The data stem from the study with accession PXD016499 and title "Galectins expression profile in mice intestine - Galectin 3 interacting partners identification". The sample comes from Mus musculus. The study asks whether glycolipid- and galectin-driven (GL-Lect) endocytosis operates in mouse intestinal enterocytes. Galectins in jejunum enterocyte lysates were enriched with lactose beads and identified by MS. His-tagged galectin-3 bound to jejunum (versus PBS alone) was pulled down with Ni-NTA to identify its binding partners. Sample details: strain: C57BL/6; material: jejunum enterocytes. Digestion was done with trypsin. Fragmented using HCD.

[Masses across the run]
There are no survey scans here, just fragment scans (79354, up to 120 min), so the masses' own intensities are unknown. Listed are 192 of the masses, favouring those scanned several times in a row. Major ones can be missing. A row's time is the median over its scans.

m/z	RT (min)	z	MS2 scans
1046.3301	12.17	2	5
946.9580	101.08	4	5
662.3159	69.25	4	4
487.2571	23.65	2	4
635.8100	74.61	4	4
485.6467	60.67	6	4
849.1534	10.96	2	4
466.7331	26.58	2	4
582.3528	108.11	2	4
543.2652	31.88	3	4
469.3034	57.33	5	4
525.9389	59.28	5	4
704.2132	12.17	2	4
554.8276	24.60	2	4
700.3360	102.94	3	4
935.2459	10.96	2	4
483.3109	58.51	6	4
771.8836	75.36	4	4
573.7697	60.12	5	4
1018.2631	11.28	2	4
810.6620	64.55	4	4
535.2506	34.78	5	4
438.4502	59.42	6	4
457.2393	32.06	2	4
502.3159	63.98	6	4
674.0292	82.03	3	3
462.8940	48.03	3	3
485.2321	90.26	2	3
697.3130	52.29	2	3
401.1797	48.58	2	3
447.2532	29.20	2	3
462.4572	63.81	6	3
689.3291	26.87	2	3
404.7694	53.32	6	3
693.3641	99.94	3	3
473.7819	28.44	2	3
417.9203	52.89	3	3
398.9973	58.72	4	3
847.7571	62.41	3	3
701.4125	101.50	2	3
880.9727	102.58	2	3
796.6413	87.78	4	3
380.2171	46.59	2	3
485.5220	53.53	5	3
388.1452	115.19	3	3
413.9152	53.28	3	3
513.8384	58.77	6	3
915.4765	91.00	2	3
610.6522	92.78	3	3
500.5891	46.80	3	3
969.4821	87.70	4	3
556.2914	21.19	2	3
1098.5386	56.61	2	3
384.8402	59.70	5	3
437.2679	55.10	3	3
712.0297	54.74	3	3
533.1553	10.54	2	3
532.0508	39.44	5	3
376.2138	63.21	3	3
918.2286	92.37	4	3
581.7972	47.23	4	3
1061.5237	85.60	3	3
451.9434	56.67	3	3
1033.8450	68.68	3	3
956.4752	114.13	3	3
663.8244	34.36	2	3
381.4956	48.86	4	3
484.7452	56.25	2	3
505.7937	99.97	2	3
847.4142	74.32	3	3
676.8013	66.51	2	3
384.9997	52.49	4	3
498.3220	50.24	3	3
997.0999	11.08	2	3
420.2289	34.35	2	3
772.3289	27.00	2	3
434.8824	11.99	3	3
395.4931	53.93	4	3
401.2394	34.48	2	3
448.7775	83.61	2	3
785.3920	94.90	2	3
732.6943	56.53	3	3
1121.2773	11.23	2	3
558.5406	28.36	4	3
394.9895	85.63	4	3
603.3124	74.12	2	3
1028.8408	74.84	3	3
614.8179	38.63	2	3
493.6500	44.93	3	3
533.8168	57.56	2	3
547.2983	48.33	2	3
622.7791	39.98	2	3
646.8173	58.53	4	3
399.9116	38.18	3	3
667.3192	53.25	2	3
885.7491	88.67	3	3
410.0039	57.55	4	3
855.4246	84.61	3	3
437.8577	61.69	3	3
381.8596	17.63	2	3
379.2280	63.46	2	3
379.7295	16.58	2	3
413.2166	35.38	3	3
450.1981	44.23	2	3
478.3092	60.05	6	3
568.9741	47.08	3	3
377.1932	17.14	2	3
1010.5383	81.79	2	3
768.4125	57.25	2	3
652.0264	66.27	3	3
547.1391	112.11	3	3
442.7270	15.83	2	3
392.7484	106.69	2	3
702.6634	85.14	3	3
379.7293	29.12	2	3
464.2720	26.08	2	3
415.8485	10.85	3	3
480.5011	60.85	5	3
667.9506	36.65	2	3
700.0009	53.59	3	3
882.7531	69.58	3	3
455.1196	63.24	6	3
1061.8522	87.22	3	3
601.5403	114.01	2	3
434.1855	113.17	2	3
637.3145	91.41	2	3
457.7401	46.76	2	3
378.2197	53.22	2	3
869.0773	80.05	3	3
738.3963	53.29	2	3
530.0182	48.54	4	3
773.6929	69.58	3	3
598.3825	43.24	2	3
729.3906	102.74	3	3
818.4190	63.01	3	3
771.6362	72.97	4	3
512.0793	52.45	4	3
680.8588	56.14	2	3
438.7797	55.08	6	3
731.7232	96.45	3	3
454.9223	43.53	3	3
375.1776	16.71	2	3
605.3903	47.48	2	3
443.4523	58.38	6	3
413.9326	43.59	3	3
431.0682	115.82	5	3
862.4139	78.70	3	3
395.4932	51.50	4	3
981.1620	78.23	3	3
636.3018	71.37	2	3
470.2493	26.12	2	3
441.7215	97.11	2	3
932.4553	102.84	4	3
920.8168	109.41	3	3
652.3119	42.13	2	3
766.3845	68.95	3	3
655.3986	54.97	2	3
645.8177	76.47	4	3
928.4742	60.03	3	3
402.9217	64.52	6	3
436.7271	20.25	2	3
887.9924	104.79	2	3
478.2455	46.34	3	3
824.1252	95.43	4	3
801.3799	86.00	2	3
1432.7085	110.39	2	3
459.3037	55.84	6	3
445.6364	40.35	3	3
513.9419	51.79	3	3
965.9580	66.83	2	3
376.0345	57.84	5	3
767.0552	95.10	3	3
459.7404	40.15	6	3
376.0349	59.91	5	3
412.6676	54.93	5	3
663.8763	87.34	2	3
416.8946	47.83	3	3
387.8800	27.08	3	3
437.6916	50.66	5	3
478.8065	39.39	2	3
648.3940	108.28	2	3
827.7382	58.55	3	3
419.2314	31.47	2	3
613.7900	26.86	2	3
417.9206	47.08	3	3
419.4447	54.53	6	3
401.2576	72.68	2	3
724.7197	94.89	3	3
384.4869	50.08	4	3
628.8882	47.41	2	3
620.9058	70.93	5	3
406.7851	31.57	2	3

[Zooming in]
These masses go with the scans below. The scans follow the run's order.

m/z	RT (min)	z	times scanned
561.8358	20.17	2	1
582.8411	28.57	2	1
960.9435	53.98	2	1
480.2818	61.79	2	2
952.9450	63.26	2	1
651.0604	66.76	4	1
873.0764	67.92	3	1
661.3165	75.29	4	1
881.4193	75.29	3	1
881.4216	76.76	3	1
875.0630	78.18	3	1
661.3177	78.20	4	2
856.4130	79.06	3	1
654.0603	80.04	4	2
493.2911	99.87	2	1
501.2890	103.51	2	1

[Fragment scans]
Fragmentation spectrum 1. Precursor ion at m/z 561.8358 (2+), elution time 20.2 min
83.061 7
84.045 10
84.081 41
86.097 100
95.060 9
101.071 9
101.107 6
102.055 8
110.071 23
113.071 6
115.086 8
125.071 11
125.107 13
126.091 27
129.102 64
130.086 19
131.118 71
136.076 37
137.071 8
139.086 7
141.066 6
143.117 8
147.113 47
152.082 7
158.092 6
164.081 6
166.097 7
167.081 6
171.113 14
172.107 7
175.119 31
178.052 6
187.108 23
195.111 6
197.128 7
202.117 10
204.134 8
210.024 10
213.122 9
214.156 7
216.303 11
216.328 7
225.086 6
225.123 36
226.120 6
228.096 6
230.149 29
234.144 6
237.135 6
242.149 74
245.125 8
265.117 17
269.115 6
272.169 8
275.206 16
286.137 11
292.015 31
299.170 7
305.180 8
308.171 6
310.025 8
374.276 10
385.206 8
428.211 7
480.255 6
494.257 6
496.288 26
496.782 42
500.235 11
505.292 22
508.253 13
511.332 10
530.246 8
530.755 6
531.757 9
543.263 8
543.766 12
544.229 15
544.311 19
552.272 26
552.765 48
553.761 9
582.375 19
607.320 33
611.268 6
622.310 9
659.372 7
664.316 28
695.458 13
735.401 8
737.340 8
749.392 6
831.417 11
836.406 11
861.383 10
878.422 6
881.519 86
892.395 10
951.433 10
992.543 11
Call: LQGEIAHVKK
Probability correct: 99%
Fragment matches: E-H2O immonium 84.045 | K-NH3 immonium 84.081 | L/I immonium 86.097 | Q immonium 101.071 | K immonium 101.107 | E immonium 102.055 | H immonium 110.071 | y1-H2O 129.102 | y1-NH3 130.086 | y1 147.113 | a2 214.156 | b2-NH3 225.123 | b2 242.149 | y2 275.206 | b3 299.170 | internal AHV 308.171 | y3 374.276 | b4 428.211 | y9-H2O++ 496.288 | y9-NH3++ 496.782 | y9++ 505.292 | y4 511.332 | y5 582.375 | y6 695.458 | b7 749.392 | y8 881.519 | y9-NH3 992.543

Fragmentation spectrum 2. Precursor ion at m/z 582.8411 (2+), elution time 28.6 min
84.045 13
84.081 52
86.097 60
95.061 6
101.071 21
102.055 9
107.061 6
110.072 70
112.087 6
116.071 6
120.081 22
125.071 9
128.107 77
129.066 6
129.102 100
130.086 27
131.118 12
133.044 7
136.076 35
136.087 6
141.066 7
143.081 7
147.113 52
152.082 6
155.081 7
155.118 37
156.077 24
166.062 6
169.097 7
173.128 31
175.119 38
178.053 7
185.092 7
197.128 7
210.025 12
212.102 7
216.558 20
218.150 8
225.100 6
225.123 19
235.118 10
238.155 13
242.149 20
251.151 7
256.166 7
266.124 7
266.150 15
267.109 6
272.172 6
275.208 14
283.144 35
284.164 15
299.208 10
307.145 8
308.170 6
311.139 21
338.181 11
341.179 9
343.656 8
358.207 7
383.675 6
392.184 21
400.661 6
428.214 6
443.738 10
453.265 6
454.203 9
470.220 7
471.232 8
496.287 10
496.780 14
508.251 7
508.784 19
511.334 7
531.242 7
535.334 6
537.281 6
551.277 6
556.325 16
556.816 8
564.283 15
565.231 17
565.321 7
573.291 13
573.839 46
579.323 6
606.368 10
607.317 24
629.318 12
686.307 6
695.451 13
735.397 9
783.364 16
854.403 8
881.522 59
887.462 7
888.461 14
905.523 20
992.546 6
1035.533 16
Against scan 1, this peptide measures about 42.01 Da heavier. Shared peaks include that scan's y1, y2, y4, y6 and y8. Shifted by that mass: scan 1's b2 to 284.164, b3 to 341.179, b4 to 470.220.
Call: [Acetyl]-LQGEIAHVKK
Probability correct: 90%
Fragment matches: E-H2O immonium 84.045 | K-NH3 immonium 84.081 | L/I immonium 86.097 | Q immonium 101.071 | E immonium 102.055 | H immonium 110.072 | a1 128.107 | y1-H2O 129.102 | y1-NH3 130.086 | y1 147.113 | a2 256.166 | b2-H2O 266.150 | y2 275.208 | b2 284.164 | internal AHV 308.170 | b3 341.179 | internal QGEI 428.214 | b4 470.220 | y9-H2O++ 496.287 | y9-NH3++ 496.780 | y4 511.334 | precursor-H2O++ 573.839 | y6 695.451 | y8 881.522 | y9-NH3 992.546

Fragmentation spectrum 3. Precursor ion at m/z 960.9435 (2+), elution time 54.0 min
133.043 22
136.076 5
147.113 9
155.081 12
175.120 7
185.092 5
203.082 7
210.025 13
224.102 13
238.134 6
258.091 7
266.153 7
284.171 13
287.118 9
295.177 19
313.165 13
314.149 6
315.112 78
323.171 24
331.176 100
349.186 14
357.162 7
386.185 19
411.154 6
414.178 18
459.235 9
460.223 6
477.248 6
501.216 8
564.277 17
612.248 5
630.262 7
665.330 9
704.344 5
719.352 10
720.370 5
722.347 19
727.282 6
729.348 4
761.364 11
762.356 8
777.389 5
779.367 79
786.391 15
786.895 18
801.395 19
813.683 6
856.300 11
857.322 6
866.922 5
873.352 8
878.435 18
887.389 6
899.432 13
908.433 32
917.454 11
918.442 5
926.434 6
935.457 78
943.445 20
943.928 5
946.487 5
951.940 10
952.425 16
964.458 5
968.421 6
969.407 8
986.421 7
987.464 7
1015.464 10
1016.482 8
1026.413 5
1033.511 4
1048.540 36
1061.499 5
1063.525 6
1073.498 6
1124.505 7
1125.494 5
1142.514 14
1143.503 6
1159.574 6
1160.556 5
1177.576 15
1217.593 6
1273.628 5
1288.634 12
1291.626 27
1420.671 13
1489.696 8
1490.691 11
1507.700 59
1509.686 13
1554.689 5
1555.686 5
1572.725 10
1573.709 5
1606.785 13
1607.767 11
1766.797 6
Call: GPC[Carbamidomethyl]VSENELGVGGTSQW[Oxidation]K
Probability correct: 90%
Fragment matches: C(cam) immonium 133.043 | y1 147.113 | b2 155.081 | internal PC[Carbamidomethyl] 258.091 | a3 287.118 | b3 315.112 | y2-H2O 331.176 | y2 349.186 | a4 386.185 | b4 414.178 | y3-H2O 459.235 | y3-NH3 460.223 | y3 477.248 | b5 501.216 | y4 564.277 | b6-H2O 612.248 | y5 665.330 | y6 722.347 | y7-H2O 761.364 | y7 779.367 | y8 878.435 | y9-H2O 917.454 | y9 935.457 | precursor-H2O++ 951.940 | precursor-NH3++ 952.425 | b9-H2O 968.421 | b9-NH3 969.407 | b9 986.421 | b10-NH3 1026.413 | y10 1048.540 | b11-H2O 1124.505 | b11-NH3 1125.494 | b11 1142.514 | y11-H2O 1159.574 | y11-NH3 1160.556 | y11 1177.576 | y12-H2O 1273.628 | y12 1291.626 | y13 1420.671 | y14-H2O 1489.696 | y14-H2O 13C 1490.691 | y14 1507.700 | b16-H2O 1554.689 | b16-H2O 13C 1555.686 | y16 1766.797

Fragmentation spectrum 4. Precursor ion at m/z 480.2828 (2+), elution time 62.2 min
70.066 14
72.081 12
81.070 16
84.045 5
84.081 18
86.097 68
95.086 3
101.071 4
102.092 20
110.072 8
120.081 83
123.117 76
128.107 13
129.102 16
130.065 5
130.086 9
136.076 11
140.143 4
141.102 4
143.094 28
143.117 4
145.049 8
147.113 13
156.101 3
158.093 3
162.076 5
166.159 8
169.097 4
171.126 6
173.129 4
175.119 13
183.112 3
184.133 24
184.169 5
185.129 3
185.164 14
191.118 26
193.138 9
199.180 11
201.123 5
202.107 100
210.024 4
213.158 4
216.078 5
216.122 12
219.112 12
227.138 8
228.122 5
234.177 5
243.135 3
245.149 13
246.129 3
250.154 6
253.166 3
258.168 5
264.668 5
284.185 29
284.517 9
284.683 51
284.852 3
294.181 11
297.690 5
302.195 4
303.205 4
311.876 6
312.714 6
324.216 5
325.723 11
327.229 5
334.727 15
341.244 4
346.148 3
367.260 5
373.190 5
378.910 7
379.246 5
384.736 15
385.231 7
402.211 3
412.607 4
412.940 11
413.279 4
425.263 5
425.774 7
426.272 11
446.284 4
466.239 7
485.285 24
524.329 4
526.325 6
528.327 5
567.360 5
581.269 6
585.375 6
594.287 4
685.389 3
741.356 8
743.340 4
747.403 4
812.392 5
Call: IVC[Carbamidomethyl]LVLDK
Probability correct: 80%
Fragment matches: V immonium 72.081 | K-NH3 immonium 84.081 | L/I immonium 86.097 | y1-H2O 129.102 | y1-NH3 130.086 | y1 147.113 | a2 185.164 | b2 213.158 | b3 373.190 | y6 747.403

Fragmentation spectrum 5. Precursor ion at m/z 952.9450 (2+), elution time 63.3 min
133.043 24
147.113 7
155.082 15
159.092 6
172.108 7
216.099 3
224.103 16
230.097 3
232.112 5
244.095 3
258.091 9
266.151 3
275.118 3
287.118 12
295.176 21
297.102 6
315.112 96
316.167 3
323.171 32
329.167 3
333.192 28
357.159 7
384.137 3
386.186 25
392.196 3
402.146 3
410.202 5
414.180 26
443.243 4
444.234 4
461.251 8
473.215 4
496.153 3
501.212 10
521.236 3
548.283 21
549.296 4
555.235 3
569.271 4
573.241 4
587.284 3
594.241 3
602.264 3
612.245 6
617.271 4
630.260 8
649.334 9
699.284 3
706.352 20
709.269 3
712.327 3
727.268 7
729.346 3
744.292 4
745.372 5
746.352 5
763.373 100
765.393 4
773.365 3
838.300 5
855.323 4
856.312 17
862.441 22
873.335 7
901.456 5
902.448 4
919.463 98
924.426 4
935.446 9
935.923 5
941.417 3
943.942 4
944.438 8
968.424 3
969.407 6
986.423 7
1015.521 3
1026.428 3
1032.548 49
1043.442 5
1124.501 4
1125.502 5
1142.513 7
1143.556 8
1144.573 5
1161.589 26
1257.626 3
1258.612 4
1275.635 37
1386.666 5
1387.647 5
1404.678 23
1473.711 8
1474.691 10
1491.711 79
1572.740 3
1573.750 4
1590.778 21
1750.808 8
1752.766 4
Compared with scan 3, this peptide measures about 16.00 Da lighter. Recurring here: that scan's b2, b3, b4, b5, b9, b11 and y1. Shifted by that mass: scan 3's y2 to 333.192, y3 to 461.251, y4 to 548.283, y5 to 649.334, y6 to 706.352.
Call: GPC[Carbamidomethyl]VSENELGVGGTSQWK
Probability correct: 99%
Fragment matches: C(cam) immonium 133.043 | y1 147.113 | b2 155.082 | W immonium 159.092 | internal SQ 216.099 | internal PC[Carbamidomethyl]-CO 230.097 | internal EN 244.095 | internal PC[Carbamidomethyl] 258.091 | a3 287.118 | b3-H2O 297.102 | b3 315.112 | y2-NH3 316.167 | y2 333.192 | internal PC[Carbamidomethyl]V 357.159 | a4 386.186 | b4 414.180 | y3-H2O 443.243 | y3 461.251 | a5 473.215 | b5 501.212 | y4 548.283 | a6 602.264 | b6-H2O 612.245 | b6 630.260 | y5 649.334 | y6 706.352 | b7-NH3 727.268 | b7 744.292 | y14++ 746.352 | y7 763.373 | b8-H2O 855.323 | b8-NH3 856.312 | y8 862.441 | b8 873.335 | y9-H2O 901.456 | y9 919.463 | y17++ 924.426 | precursor-H2O++ 943.942 | precursor-NH3++ 944.438 | b9-NH3 969.407 | b9 986.423 | y10-NH3 1015.521 | b10-NH3 1026.428 | y10 1032.548 | b10 1043.442 | b11-H2O 1124.501 | b11-H2O 13C 1125.502 | b11 1142.513 | y11-NH3 1144.573 | y11 1161.589 | y12-H2O 1257.626 | y12-NH3 1258.612 | y12 1275.635 | y13-H2O 1386.666 | y13-NH3 1387.647 | y13 1404.678 | y14-NH3 1474.691 | y14 1491.711 | y15-NH3 1573.750 | y15 1590.778 | y16 1750.808

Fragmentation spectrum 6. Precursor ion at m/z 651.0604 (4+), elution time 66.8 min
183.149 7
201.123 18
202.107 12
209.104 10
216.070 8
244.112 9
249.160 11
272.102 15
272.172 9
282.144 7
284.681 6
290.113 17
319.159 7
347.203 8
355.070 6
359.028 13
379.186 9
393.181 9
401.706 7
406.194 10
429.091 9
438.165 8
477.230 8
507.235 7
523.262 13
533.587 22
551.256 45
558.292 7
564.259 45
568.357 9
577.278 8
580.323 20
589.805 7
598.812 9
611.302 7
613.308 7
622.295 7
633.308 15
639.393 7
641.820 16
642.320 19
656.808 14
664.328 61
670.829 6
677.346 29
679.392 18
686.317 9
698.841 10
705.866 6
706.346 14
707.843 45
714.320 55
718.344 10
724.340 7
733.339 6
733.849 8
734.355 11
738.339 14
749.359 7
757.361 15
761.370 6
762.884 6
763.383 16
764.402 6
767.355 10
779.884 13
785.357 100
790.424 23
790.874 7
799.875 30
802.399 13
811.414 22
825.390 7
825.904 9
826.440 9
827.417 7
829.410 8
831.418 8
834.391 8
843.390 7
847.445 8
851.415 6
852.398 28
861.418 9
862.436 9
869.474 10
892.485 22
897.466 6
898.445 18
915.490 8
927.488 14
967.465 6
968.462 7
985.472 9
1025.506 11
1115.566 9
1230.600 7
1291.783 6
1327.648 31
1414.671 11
Call: AHDGGIYAISW[Oxidation]SPDSTHLLSASGDK
Probability correct: 90%
Fragment matches: internal IS 201.123 | b2 209.104 | internal SW[Oxidation]-H2O 272.102 | internal SW[Oxidation] 290.113 | y3 319.159 | b8++ 393.181 | y4 406.194 | b5 438.165 | y5 477.230 | a6 523.262 | b6 551.256 | y11++ 558.292 | y6 564.259 | y13++ 664.328 | y7 677.346 | b13++ 686.317 | y14-H2O++ 698.841 | y14++ 707.843 | b7 714.320 | a8 757.361 | b8-H2O 767.355 | b8 785.357 | y8 790.424 | y15-H2O++ 799.875 | y16-H2O++ 843.390 | y16++ 852.398 | b9 898.445 | y9 927.488 | b10-H2O 967.465 | b10-H2O 13C 968.462 | b10 985.472 | y11 1115.566 | y12 1230.600 | y13 1327.648 | y14 1414.671

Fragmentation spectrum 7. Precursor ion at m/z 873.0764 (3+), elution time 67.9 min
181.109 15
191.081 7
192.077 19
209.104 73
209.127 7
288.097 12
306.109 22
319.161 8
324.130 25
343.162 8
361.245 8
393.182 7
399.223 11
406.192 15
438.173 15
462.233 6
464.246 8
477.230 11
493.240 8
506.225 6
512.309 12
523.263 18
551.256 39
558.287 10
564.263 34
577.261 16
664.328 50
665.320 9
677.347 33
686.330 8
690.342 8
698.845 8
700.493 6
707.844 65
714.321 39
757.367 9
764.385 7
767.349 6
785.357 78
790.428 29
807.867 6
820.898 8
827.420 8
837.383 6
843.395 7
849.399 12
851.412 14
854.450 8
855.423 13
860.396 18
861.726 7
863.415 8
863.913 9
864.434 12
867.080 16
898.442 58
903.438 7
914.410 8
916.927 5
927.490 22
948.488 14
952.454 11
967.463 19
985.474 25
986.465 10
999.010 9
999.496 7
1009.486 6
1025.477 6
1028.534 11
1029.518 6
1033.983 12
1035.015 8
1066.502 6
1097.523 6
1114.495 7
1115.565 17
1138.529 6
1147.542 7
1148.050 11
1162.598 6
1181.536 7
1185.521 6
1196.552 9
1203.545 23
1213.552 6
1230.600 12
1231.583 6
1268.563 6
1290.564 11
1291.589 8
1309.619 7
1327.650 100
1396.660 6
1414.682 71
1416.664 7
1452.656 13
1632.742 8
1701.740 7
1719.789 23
Relative to scan 6, this peptide measures about 15.99 Da heavier. Shared peaks include that scan's y9, y11, y11++, y12, y13, y13++, y14 and y14++. Shifted by that mass, divided by the ion's charge: scan 6's y16++ to 860.396.
Call: AHDGGIYAISW[Dioxidation]SPDSTHLLSASGDK
Probability correct: 90%
Fragment matches: a2 181.109 | b4++ 191.081 | b2 209.104 | internal SW[Dioxidation]-H2O 288.097 | internal SW[Dioxidation] 306.109 | y3 319.161 | b3 324.130 | internal DGGI 343.162 | b8++ 393.182 | y4 406.192 | b5 438.173 | y9++ 464.246 | y5 477.230 | b10++ 493.240 | internal ISW[Dioxidation]S 506.225 | a6 523.263 | b6 551.256 | y11++ 558.287 | y6 564.263 | y13++ 664.328 | y7 677.347 | a7 686.330 | y14-H2O++ 698.845 | y14++ 707.844 | b7 714.321 | a8 757.367 | b8-H2O 767.349 | b8 785.357 | y8 790.428 | y15-H2O++ 807.867 | y24+++ 849.399 | y16++ 860.396 | precursor-H2O+++ 867.080 | b9 898.442 | b17++ 914.410 | y17++ 916.927 | y9 927.490 | y18++ 952.454 | b10-H2O 967.463 | b10 985.474 | y19-NH3++ 1025.477 | y10 1028.534 | y19++ 1033.983 | b21-H2O++ 1097.523 | y11 1115.565 | y22++ 1147.542 | y22++ 13C 1148.050 | b11-H2O 1185.521 | y23-NH3++ 1196.552 | b11 1203.545 | y12 1230.600 | b12 1290.564 | y13 1327.650 | y14-H2O 1396.660 | y14 1414.682 | y15 1632.742 | y16 1719.789

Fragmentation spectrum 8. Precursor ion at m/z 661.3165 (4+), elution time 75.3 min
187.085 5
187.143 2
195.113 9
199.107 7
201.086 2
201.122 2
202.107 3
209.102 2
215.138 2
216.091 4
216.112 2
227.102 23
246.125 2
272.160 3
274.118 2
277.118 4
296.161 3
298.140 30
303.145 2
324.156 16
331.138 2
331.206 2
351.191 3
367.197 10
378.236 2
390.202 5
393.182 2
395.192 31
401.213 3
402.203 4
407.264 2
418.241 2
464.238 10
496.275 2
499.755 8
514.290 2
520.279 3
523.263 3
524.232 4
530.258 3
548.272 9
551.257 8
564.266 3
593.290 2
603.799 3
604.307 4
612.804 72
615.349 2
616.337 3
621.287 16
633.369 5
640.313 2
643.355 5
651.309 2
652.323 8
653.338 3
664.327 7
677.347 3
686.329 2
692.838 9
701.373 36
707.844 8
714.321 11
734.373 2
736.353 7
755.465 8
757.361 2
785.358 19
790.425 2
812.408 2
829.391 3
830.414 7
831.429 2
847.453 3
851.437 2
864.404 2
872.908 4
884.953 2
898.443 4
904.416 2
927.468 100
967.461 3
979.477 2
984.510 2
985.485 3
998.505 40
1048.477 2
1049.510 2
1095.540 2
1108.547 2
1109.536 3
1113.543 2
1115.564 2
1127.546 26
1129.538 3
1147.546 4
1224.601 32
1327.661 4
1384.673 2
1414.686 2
Call: AHDGGIYAISWSPDSTHLLSASGD[Carbamidomethyl]K
Probability correct: 30%
Fragment matches: b2 209.102 | b8++ 393.182 | a6 523.263 | b6 551.257 | y6 621.287 | a7 686.329 | y13++ 692.838 | b7 714.321 | y7 734.373 | y14++ 736.353 | a8 757.361 | b8 785.358 | y15++ 829.391 | y8 847.453 | y16-NH3++ 864.404 | y16++ 872.908 | b9 898.443 | b10-H2O 967.461 | y9 984.510 | b10 985.485 | y13 1384.673

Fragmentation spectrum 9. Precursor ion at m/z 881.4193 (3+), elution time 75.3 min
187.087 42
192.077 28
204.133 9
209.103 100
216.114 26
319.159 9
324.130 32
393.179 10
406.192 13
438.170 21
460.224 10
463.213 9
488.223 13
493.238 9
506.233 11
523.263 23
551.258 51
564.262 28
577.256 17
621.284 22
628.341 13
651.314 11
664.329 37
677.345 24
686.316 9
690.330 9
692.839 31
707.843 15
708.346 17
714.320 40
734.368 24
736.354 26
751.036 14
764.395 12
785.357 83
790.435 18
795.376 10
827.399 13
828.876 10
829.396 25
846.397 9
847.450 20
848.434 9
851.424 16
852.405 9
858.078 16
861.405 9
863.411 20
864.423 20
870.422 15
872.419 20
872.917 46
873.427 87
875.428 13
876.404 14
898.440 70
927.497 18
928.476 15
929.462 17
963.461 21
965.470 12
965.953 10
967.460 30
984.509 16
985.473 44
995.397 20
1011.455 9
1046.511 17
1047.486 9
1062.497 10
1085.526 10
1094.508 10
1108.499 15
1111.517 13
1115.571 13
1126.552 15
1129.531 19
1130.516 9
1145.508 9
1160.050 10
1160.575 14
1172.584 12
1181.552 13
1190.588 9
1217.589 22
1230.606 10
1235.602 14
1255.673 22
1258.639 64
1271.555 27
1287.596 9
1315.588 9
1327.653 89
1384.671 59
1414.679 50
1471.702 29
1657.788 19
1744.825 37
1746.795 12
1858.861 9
Call: none found

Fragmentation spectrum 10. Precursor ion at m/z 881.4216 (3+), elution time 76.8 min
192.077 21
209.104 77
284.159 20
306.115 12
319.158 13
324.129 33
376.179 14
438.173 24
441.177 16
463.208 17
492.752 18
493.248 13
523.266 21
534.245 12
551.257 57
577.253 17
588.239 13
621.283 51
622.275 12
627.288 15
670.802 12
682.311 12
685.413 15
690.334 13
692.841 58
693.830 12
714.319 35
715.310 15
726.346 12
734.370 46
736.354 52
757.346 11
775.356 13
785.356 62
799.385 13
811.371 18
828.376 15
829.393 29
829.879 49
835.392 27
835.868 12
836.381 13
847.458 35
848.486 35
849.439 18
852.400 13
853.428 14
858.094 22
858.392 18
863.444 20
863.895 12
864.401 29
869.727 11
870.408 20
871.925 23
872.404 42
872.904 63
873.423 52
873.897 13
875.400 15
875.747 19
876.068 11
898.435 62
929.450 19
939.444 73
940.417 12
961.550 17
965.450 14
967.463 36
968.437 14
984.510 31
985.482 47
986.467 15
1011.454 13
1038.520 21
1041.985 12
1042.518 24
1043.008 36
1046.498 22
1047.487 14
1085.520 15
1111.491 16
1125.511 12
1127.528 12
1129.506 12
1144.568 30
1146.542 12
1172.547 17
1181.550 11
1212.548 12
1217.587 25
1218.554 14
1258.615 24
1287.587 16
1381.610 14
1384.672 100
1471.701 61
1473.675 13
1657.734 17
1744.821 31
Relative to scan 7, this peptide measures about 25.04 Da heavier. The peaks in common include that scan's b3, b5, b6, b7, b8, b9, b10 and b10++. Shifted by that mass, divided by the ion's charge: that scan's y16 to 1744.821, y16++ to 872.904, y17++ to 929.450, y19++ to 1046.498.
Call: AHDGGIYAISWSPDSTHLLSASGD[Carbamidomethyl]K
Probability correct: 70%
Fragment matches: b2 209.104 | b3-H2O 306.115 | y2 319.158 | b3 324.129 | y3 376.179 | b5 438.173 | y4 463.208 | y9++ 492.752 | b10++ 493.248 | a6 523.266 | y5 534.245 | b6 551.257 | y6 621.283 | y13++ 692.841 | b7 714.319 | y7 734.370 | y14++ 736.354 | b8 785.356 | y15++ 829.393 | b16++ 829.879 | y8 847.458 | y16-H2O++ 863.895 | y16-NH3++ 864.401 | y16++ 872.904 | precursor-H2O+++ 875.400 | precursor-NH3+++ 875.747 | b9 898.435 | y17++ 929.450 | b10-H2O 967.463 | y9 984.510 | b10 985.482 | y19++ 1046.498 | y23++ 1217.587 | y13 1384.672 | y14 1471.701 | y16 1744.821

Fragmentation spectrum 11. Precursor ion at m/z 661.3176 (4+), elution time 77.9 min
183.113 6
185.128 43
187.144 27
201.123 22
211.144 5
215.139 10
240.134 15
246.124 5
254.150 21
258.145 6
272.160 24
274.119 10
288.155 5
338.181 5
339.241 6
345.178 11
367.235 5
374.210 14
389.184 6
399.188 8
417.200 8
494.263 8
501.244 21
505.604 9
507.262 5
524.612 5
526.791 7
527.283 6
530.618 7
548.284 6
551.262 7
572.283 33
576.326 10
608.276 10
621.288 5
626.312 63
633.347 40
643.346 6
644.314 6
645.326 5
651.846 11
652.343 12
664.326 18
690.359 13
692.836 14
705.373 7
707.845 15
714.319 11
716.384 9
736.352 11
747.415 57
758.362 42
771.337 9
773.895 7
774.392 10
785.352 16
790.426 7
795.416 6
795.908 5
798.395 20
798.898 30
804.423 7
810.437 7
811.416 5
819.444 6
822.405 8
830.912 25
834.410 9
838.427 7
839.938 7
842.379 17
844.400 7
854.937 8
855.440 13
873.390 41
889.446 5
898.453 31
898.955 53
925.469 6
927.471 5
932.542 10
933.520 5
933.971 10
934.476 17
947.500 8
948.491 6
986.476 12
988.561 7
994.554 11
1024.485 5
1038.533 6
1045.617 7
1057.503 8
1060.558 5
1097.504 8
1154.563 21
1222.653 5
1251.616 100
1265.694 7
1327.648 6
Call: AH[Carbamidomethyl]DGGIYAISWSPDSTHLLSASGDK
Probability correct: 15%
Lower-ranked matches: AHD[Carbamidomethyl]GGIYAISWSPDSTHLLSASGDK, probability 10%; [Carbamidomethyl]-AHDGGIYAISWSPDSTHLLSASGDK, probability 10%
Fragment matches for the first candidate: y6-NH3++ 274.119 | b6 608.276 | y13++ 664.326 | y14++ 707.845 | b7 771.337 | y8 790.426 | b8 842.379 | y16++ 844.400 | y18-H2O++ 927.471 | b10-H2O 1024.485 | y13 1327.648

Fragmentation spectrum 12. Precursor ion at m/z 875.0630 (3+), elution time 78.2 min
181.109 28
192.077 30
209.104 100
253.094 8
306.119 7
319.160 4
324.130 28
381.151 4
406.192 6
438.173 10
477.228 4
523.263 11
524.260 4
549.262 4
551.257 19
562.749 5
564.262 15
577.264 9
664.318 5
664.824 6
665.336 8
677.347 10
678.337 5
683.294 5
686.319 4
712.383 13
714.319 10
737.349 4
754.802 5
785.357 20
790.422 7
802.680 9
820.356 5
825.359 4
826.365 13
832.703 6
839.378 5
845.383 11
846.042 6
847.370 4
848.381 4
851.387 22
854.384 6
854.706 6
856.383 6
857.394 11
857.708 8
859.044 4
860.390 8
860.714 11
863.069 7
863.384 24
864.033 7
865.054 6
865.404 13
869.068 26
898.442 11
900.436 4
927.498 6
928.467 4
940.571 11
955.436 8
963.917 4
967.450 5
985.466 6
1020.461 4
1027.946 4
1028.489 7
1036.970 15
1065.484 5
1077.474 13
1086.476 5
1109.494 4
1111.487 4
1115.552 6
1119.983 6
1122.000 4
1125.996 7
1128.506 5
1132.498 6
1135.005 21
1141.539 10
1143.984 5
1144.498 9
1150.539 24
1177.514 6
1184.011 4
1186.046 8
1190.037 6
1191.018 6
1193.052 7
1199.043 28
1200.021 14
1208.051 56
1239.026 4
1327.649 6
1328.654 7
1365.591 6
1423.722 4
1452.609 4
Against scan 7, the neutral mass is about 5.96 Da heavier. Shared peaks include scan 7's y3, y4, y5, y6, y7, y8, y9 and y11. Moved by the same mass, divided by the ion's charge: that scan's y16++ to 863.384, y18++ to 955.436, y19++ to 1036.970, y22++ to 1150.539, y24+++ to 851.387.
Call: AHDGGIYAISWSPDSTHLLSASGDK + a calcium ion in place of two protons (+37.947 Da) (site open)
Probability correct: 90%
Fragment matches: a2 181.109 | b2 209.104 | internal HD 253.094 | b3-H2O 306.119 | y3 319.160 | b3 324.130 | b4 381.151 | y4 406.192 | b5 438.173 | y5 477.228 | a6 523.263 | b6 551.257 | y6 564.262 | b11-H2O++ 577.264 | y7 677.347 | y13++ 683.294 | b7 714.319 | b14++ 754.802 | b8 785.357 | y8 790.422 | y24+++ 851.387 | y16-H2O++ 854.384 | y16++ 863.384 | precursor-H2O+++ 869.068 | b9 898.442 | y9 927.498 | y18++ 955.436 | b10-H2O 967.450 | b10 985.466 | y19-H2O++ 1027.946 | y19++ 1036.970 | b21++ 1109.494 | y11 1115.552 | y21++ 1122.000 | y22-H2O++ 1141.539 | y22++ 1150.539 | y23-H2O++ 1199.043 | y23++ 1208.051 | b24++ 1239.026 | y13 1365.591 | y14 1452.609

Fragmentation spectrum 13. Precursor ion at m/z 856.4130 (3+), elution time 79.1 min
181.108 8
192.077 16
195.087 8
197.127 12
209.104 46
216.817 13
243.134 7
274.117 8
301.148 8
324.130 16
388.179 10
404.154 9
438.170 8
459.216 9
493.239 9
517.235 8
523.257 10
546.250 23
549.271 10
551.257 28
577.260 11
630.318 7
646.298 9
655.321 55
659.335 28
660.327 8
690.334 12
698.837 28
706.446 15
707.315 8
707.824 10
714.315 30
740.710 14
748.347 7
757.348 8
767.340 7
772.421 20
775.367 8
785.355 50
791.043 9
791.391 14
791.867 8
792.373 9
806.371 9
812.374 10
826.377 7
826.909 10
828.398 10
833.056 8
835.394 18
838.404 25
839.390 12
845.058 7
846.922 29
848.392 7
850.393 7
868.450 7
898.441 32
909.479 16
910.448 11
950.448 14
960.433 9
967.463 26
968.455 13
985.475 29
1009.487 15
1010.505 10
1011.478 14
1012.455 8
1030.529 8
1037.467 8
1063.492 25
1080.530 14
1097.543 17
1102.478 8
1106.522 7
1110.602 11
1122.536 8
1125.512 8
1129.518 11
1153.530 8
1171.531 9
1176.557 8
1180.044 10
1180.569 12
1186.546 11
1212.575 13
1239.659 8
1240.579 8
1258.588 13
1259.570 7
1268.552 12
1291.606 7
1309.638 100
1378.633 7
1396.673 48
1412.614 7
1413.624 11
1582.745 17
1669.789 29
Relative to scan 6, this peptide measures about 34.00 Da lighter. The peaks in common include that scan's b2, b5, b6, b7, b8, b9 and b10. Shifted by that mass, divided by the ion's charge: that scan's y16++ to 835.394.
Call: AHDGGIYAISWSPDSTHLLSASGD[Dehydrated]K
Probability correct: 85%
Fragment matches: a2 181.108 | b2 209.104 | internal SW 274.117 | y3 301.148 | b3 324.130 | y4 388.179 | b5 438.170 | y5 459.216 | b10++ 493.239 | a6 523.257 | y6 546.250 | b6 551.257 | y13++ 655.321 | y7 659.335 | y14-NH3++ 690.334 | y14++ 698.837 | b7 714.315 | b8-H2O 767.340 | y8 772.421 | b8 785.355 | y15++ 791.867 | y15++ 13C 792.373 | y16-H2O++ 826.377 | y16++ 835.394 | precursor-H2O+++ 850.393 | b9 898.441 | y9 909.479 | b10-H2O 967.463 | b10 985.475 | b19++ 1011.478 | y11-NH3 1080.530 | y11 1097.543 | y22++ 1122.536 | b11-H2O 1153.530 | b11 1171.531 | y23++ 1180.044 | y12 1212.575 | b12-H2O 1240.579 | b12 1258.588 | y13-H2O 1291.606 | y13 1309.638 | y14-H2O 1378.633 | y14 1396.673 | y15 1582.745 | y16 1669.789

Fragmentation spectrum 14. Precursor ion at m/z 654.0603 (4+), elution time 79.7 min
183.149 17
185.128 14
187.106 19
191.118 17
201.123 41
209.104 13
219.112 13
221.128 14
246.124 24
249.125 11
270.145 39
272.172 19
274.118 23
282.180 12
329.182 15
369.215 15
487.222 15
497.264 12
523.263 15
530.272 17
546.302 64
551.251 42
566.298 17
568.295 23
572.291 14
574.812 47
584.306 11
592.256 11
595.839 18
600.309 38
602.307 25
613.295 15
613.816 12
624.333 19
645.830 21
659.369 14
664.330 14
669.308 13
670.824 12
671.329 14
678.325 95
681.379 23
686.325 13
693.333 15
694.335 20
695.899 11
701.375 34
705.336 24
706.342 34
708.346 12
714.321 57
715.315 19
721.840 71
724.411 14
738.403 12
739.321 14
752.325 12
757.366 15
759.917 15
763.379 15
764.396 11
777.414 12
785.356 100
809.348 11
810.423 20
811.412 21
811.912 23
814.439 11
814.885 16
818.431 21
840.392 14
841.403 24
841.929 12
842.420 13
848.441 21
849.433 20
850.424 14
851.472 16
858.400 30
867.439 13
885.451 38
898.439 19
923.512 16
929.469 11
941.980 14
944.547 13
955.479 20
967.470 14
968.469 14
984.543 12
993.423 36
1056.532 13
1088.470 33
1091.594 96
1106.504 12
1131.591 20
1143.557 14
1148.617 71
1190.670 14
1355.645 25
Call: AHDGGIYAISWSPDSTHLLSAS[Formyl]GDK
Probability correct: 50%
Lower-ranked matches: AHDGGIYAISWSPDSTHLLS[Formyl]ASGDK, probability 40%
Fragment matches for the first candidate: b2 209.104 | y5-H2O 487.222 | a6 523.263 | b6 551.251 | y11++ 572.291 | y6 592.256 | b13-H2O++ 669.308 | b13++ 678.325 | a7 686.325 | y7 705.336 | b7 714.321 | y14++ 721.840 | a8 757.366 | b8 785.356 | y15++ 814.885 | y8 818.431 | y16++ 858.400 | b9 898.439 | y9 955.479 | b10-H2O 967.470 | b10-H2O 13C 968.469 | y10 1056.532 | y11 1143.557 | b13 1355.645

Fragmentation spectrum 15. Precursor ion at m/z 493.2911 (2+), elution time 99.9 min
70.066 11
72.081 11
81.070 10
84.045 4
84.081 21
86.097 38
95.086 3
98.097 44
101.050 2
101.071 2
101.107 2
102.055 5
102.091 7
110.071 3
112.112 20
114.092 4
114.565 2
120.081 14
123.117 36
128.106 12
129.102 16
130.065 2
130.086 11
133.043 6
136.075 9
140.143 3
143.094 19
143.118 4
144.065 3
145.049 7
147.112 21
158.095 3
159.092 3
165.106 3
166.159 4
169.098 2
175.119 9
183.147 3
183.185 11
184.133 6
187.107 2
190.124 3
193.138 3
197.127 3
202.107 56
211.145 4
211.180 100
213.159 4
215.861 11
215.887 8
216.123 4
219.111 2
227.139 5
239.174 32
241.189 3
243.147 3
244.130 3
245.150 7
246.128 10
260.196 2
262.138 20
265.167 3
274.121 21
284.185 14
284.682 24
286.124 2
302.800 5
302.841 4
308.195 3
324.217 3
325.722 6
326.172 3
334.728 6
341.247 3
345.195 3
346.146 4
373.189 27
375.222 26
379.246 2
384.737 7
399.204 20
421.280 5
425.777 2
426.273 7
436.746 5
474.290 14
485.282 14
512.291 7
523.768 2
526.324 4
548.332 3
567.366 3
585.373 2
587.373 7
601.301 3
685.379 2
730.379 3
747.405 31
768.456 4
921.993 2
Call: [Delta:H(2)C(2)]-IVC[Carbamidomethyl]LVLDK
Probability correct: 85%
Fragment matches: V immonium 72.081 | K-NH3 immonium 84.081 | L/I immonium 86.097 | K immonium 101.107 | a1 112.112 | y1-H2O 129.102 | y1-NH3 130.086 | C(cam) immonium 133.043 | y1 147.112 | a2 211.180 | b2 239.174 | y2-H2O 244.130 | y2 262.138 | internal VC[Carbamidomethyl]L 373.189 | y3 375.222 | b3 399.204 | y4 474.290 | b4 512.291 | y5 587.373 | y6-NH3 730.379 | y6 747.405

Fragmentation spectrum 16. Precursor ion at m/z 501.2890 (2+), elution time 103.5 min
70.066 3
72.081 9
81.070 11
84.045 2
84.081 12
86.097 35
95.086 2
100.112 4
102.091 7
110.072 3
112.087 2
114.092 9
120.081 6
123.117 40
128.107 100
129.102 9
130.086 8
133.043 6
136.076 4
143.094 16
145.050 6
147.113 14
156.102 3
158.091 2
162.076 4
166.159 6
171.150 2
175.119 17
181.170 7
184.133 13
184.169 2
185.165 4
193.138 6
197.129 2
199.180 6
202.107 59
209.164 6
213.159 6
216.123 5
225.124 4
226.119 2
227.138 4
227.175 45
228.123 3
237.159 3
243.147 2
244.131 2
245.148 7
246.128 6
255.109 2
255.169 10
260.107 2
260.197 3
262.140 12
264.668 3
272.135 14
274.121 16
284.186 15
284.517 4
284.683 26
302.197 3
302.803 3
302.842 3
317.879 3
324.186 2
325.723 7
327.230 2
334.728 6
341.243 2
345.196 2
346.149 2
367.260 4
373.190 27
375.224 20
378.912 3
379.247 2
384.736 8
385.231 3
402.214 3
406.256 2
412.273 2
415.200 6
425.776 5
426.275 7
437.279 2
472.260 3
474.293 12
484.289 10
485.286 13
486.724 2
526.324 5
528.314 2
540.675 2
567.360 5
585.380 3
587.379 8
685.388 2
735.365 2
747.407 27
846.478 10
Compared with scan 15, the neutral mass is about 16.00 Da heavier. Shared peaks include that scan's y1, y2, y3, y4, y5 and y6. Moved by the same mass: scan 15's b2 to 255.169, b3 to 415.200.
Call: [Acetyl]-IVC[Carbamidomethyl]LVLDK
Probability correct: 90%
Fragment matches: V immonium 72.081 | K-NH3 immonium 84.081 | L/I immonium 86.097 | a1 128.107 | y1-H2O 129.102 | y1-NH3 130.086 | C(cam) immonium 133.043 | y1 147.113 | b1 156.102 | a2 227.175 | b2-H2O 237.159 | y2-H2O 244.131 | b2 255.169 | y2 262.140 | internal VC[Carbamidomethyl]L 373.190 | y3 375.224 | b3 415.200 | internal VC[Carbamidomethyl]LV 472.260 | y4 474.293 | y5 587.379 | y6 747.407 | y7 846.478

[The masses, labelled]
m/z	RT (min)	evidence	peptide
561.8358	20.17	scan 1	LQGEIAHVKK
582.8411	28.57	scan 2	[Acetyl]-LQGEIAHVKK
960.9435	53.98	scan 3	GPC[Carbamidomethyl]VSENELGVGGTSQW[Oxidation]K
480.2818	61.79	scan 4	IVC[Carbamidomethyl]LVLDK (uncertain)
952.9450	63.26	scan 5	GPC[Carbamidomethyl]VSENELGVGGTSQWK
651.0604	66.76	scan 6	AHDGGIYAISW[Oxidation]SPDSTHLLSASGDK
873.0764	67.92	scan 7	AHDGGIYAISW[Dioxidation]SPDSTHLLSASGDK
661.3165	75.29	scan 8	AHDGGIYAISWSPDSTHLLSASGD[Carbamidomethyl]K (only a guess)
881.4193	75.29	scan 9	unknown
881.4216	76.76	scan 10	AHDGGIYAISWSPDSTHLLSASGD[Carbamidomethyl]K (uncertain)
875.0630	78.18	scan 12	AHDGGIYAISWSPDSTHLLSASGDK, carrying a calcium ion in place of two protons (+37.947 Da) at an undetermined site
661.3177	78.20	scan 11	AH[Carbamidomethyl]DGGIYAISWSPDSTHLLSASGDK (only a guess)
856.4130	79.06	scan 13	AHDGGIYAISWSPDSTHLLSASGD[Dehydrated]K
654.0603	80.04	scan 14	AHDGGIYAISWSPDSTHLLSAS[Formyl]GDK (site uncertain)
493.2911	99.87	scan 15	[Delta:H(2)C(2)]-IVC[Carbamidomethyl]LVLDK
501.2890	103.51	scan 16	[Acetyl]-IVC[Carbamidomethyl]LVLDK